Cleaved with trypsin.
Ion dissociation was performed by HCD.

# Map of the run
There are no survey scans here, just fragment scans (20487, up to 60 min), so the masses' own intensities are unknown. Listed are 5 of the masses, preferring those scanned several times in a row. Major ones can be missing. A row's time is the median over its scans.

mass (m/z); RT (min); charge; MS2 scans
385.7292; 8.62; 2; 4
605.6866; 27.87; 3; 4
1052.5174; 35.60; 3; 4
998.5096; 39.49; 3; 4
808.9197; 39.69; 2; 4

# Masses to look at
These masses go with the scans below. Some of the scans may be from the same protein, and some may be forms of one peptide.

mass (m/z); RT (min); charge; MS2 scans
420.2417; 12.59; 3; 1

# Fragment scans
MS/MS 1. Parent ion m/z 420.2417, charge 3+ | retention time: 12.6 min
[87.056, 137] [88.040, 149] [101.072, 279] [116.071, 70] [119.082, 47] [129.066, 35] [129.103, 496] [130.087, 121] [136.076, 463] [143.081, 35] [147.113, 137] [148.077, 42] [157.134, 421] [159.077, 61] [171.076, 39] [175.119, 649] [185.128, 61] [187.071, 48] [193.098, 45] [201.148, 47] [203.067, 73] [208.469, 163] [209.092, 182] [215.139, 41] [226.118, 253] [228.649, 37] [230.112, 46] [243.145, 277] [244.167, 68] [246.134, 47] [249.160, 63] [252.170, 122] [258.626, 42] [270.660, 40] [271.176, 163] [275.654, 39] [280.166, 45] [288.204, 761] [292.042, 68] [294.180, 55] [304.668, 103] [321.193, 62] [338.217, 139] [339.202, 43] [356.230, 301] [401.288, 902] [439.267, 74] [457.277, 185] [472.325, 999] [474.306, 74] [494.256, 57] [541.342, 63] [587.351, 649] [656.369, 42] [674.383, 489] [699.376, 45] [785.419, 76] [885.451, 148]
Fragment ions: y3 = 401.288, y2 = 288.204, y5 = 587.351, y1 = 175.119, b3 = 356.230, b2 = 243.145, b2-NH3 = 226.118, b4 = 457.277, y2-NH3 = 271.176, D immonium = 88.040, b3-H2O = 338.217, a1 = 87.056, y7-NH3 = 785.419, b4-H2O = 439.267, int(AD-CO) = 159.077, y5++ = 294.180, int(AD) = 187.071, y3++ = 201.148, b3-NH3 = 339.202, int(LT) = 215.139
Sequence: [Carbamidomethyl]-GKLTNTADLIR
Match probability: 0.50
Alternatives: GK[Carbamidomethyl]LTNTADLIR 0.20; anything else 0.30
The doubt is over which residue is modified.

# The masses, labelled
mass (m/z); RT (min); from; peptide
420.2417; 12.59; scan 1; [Carbamidomethyl]-GKLTNTADLIR (uncertain)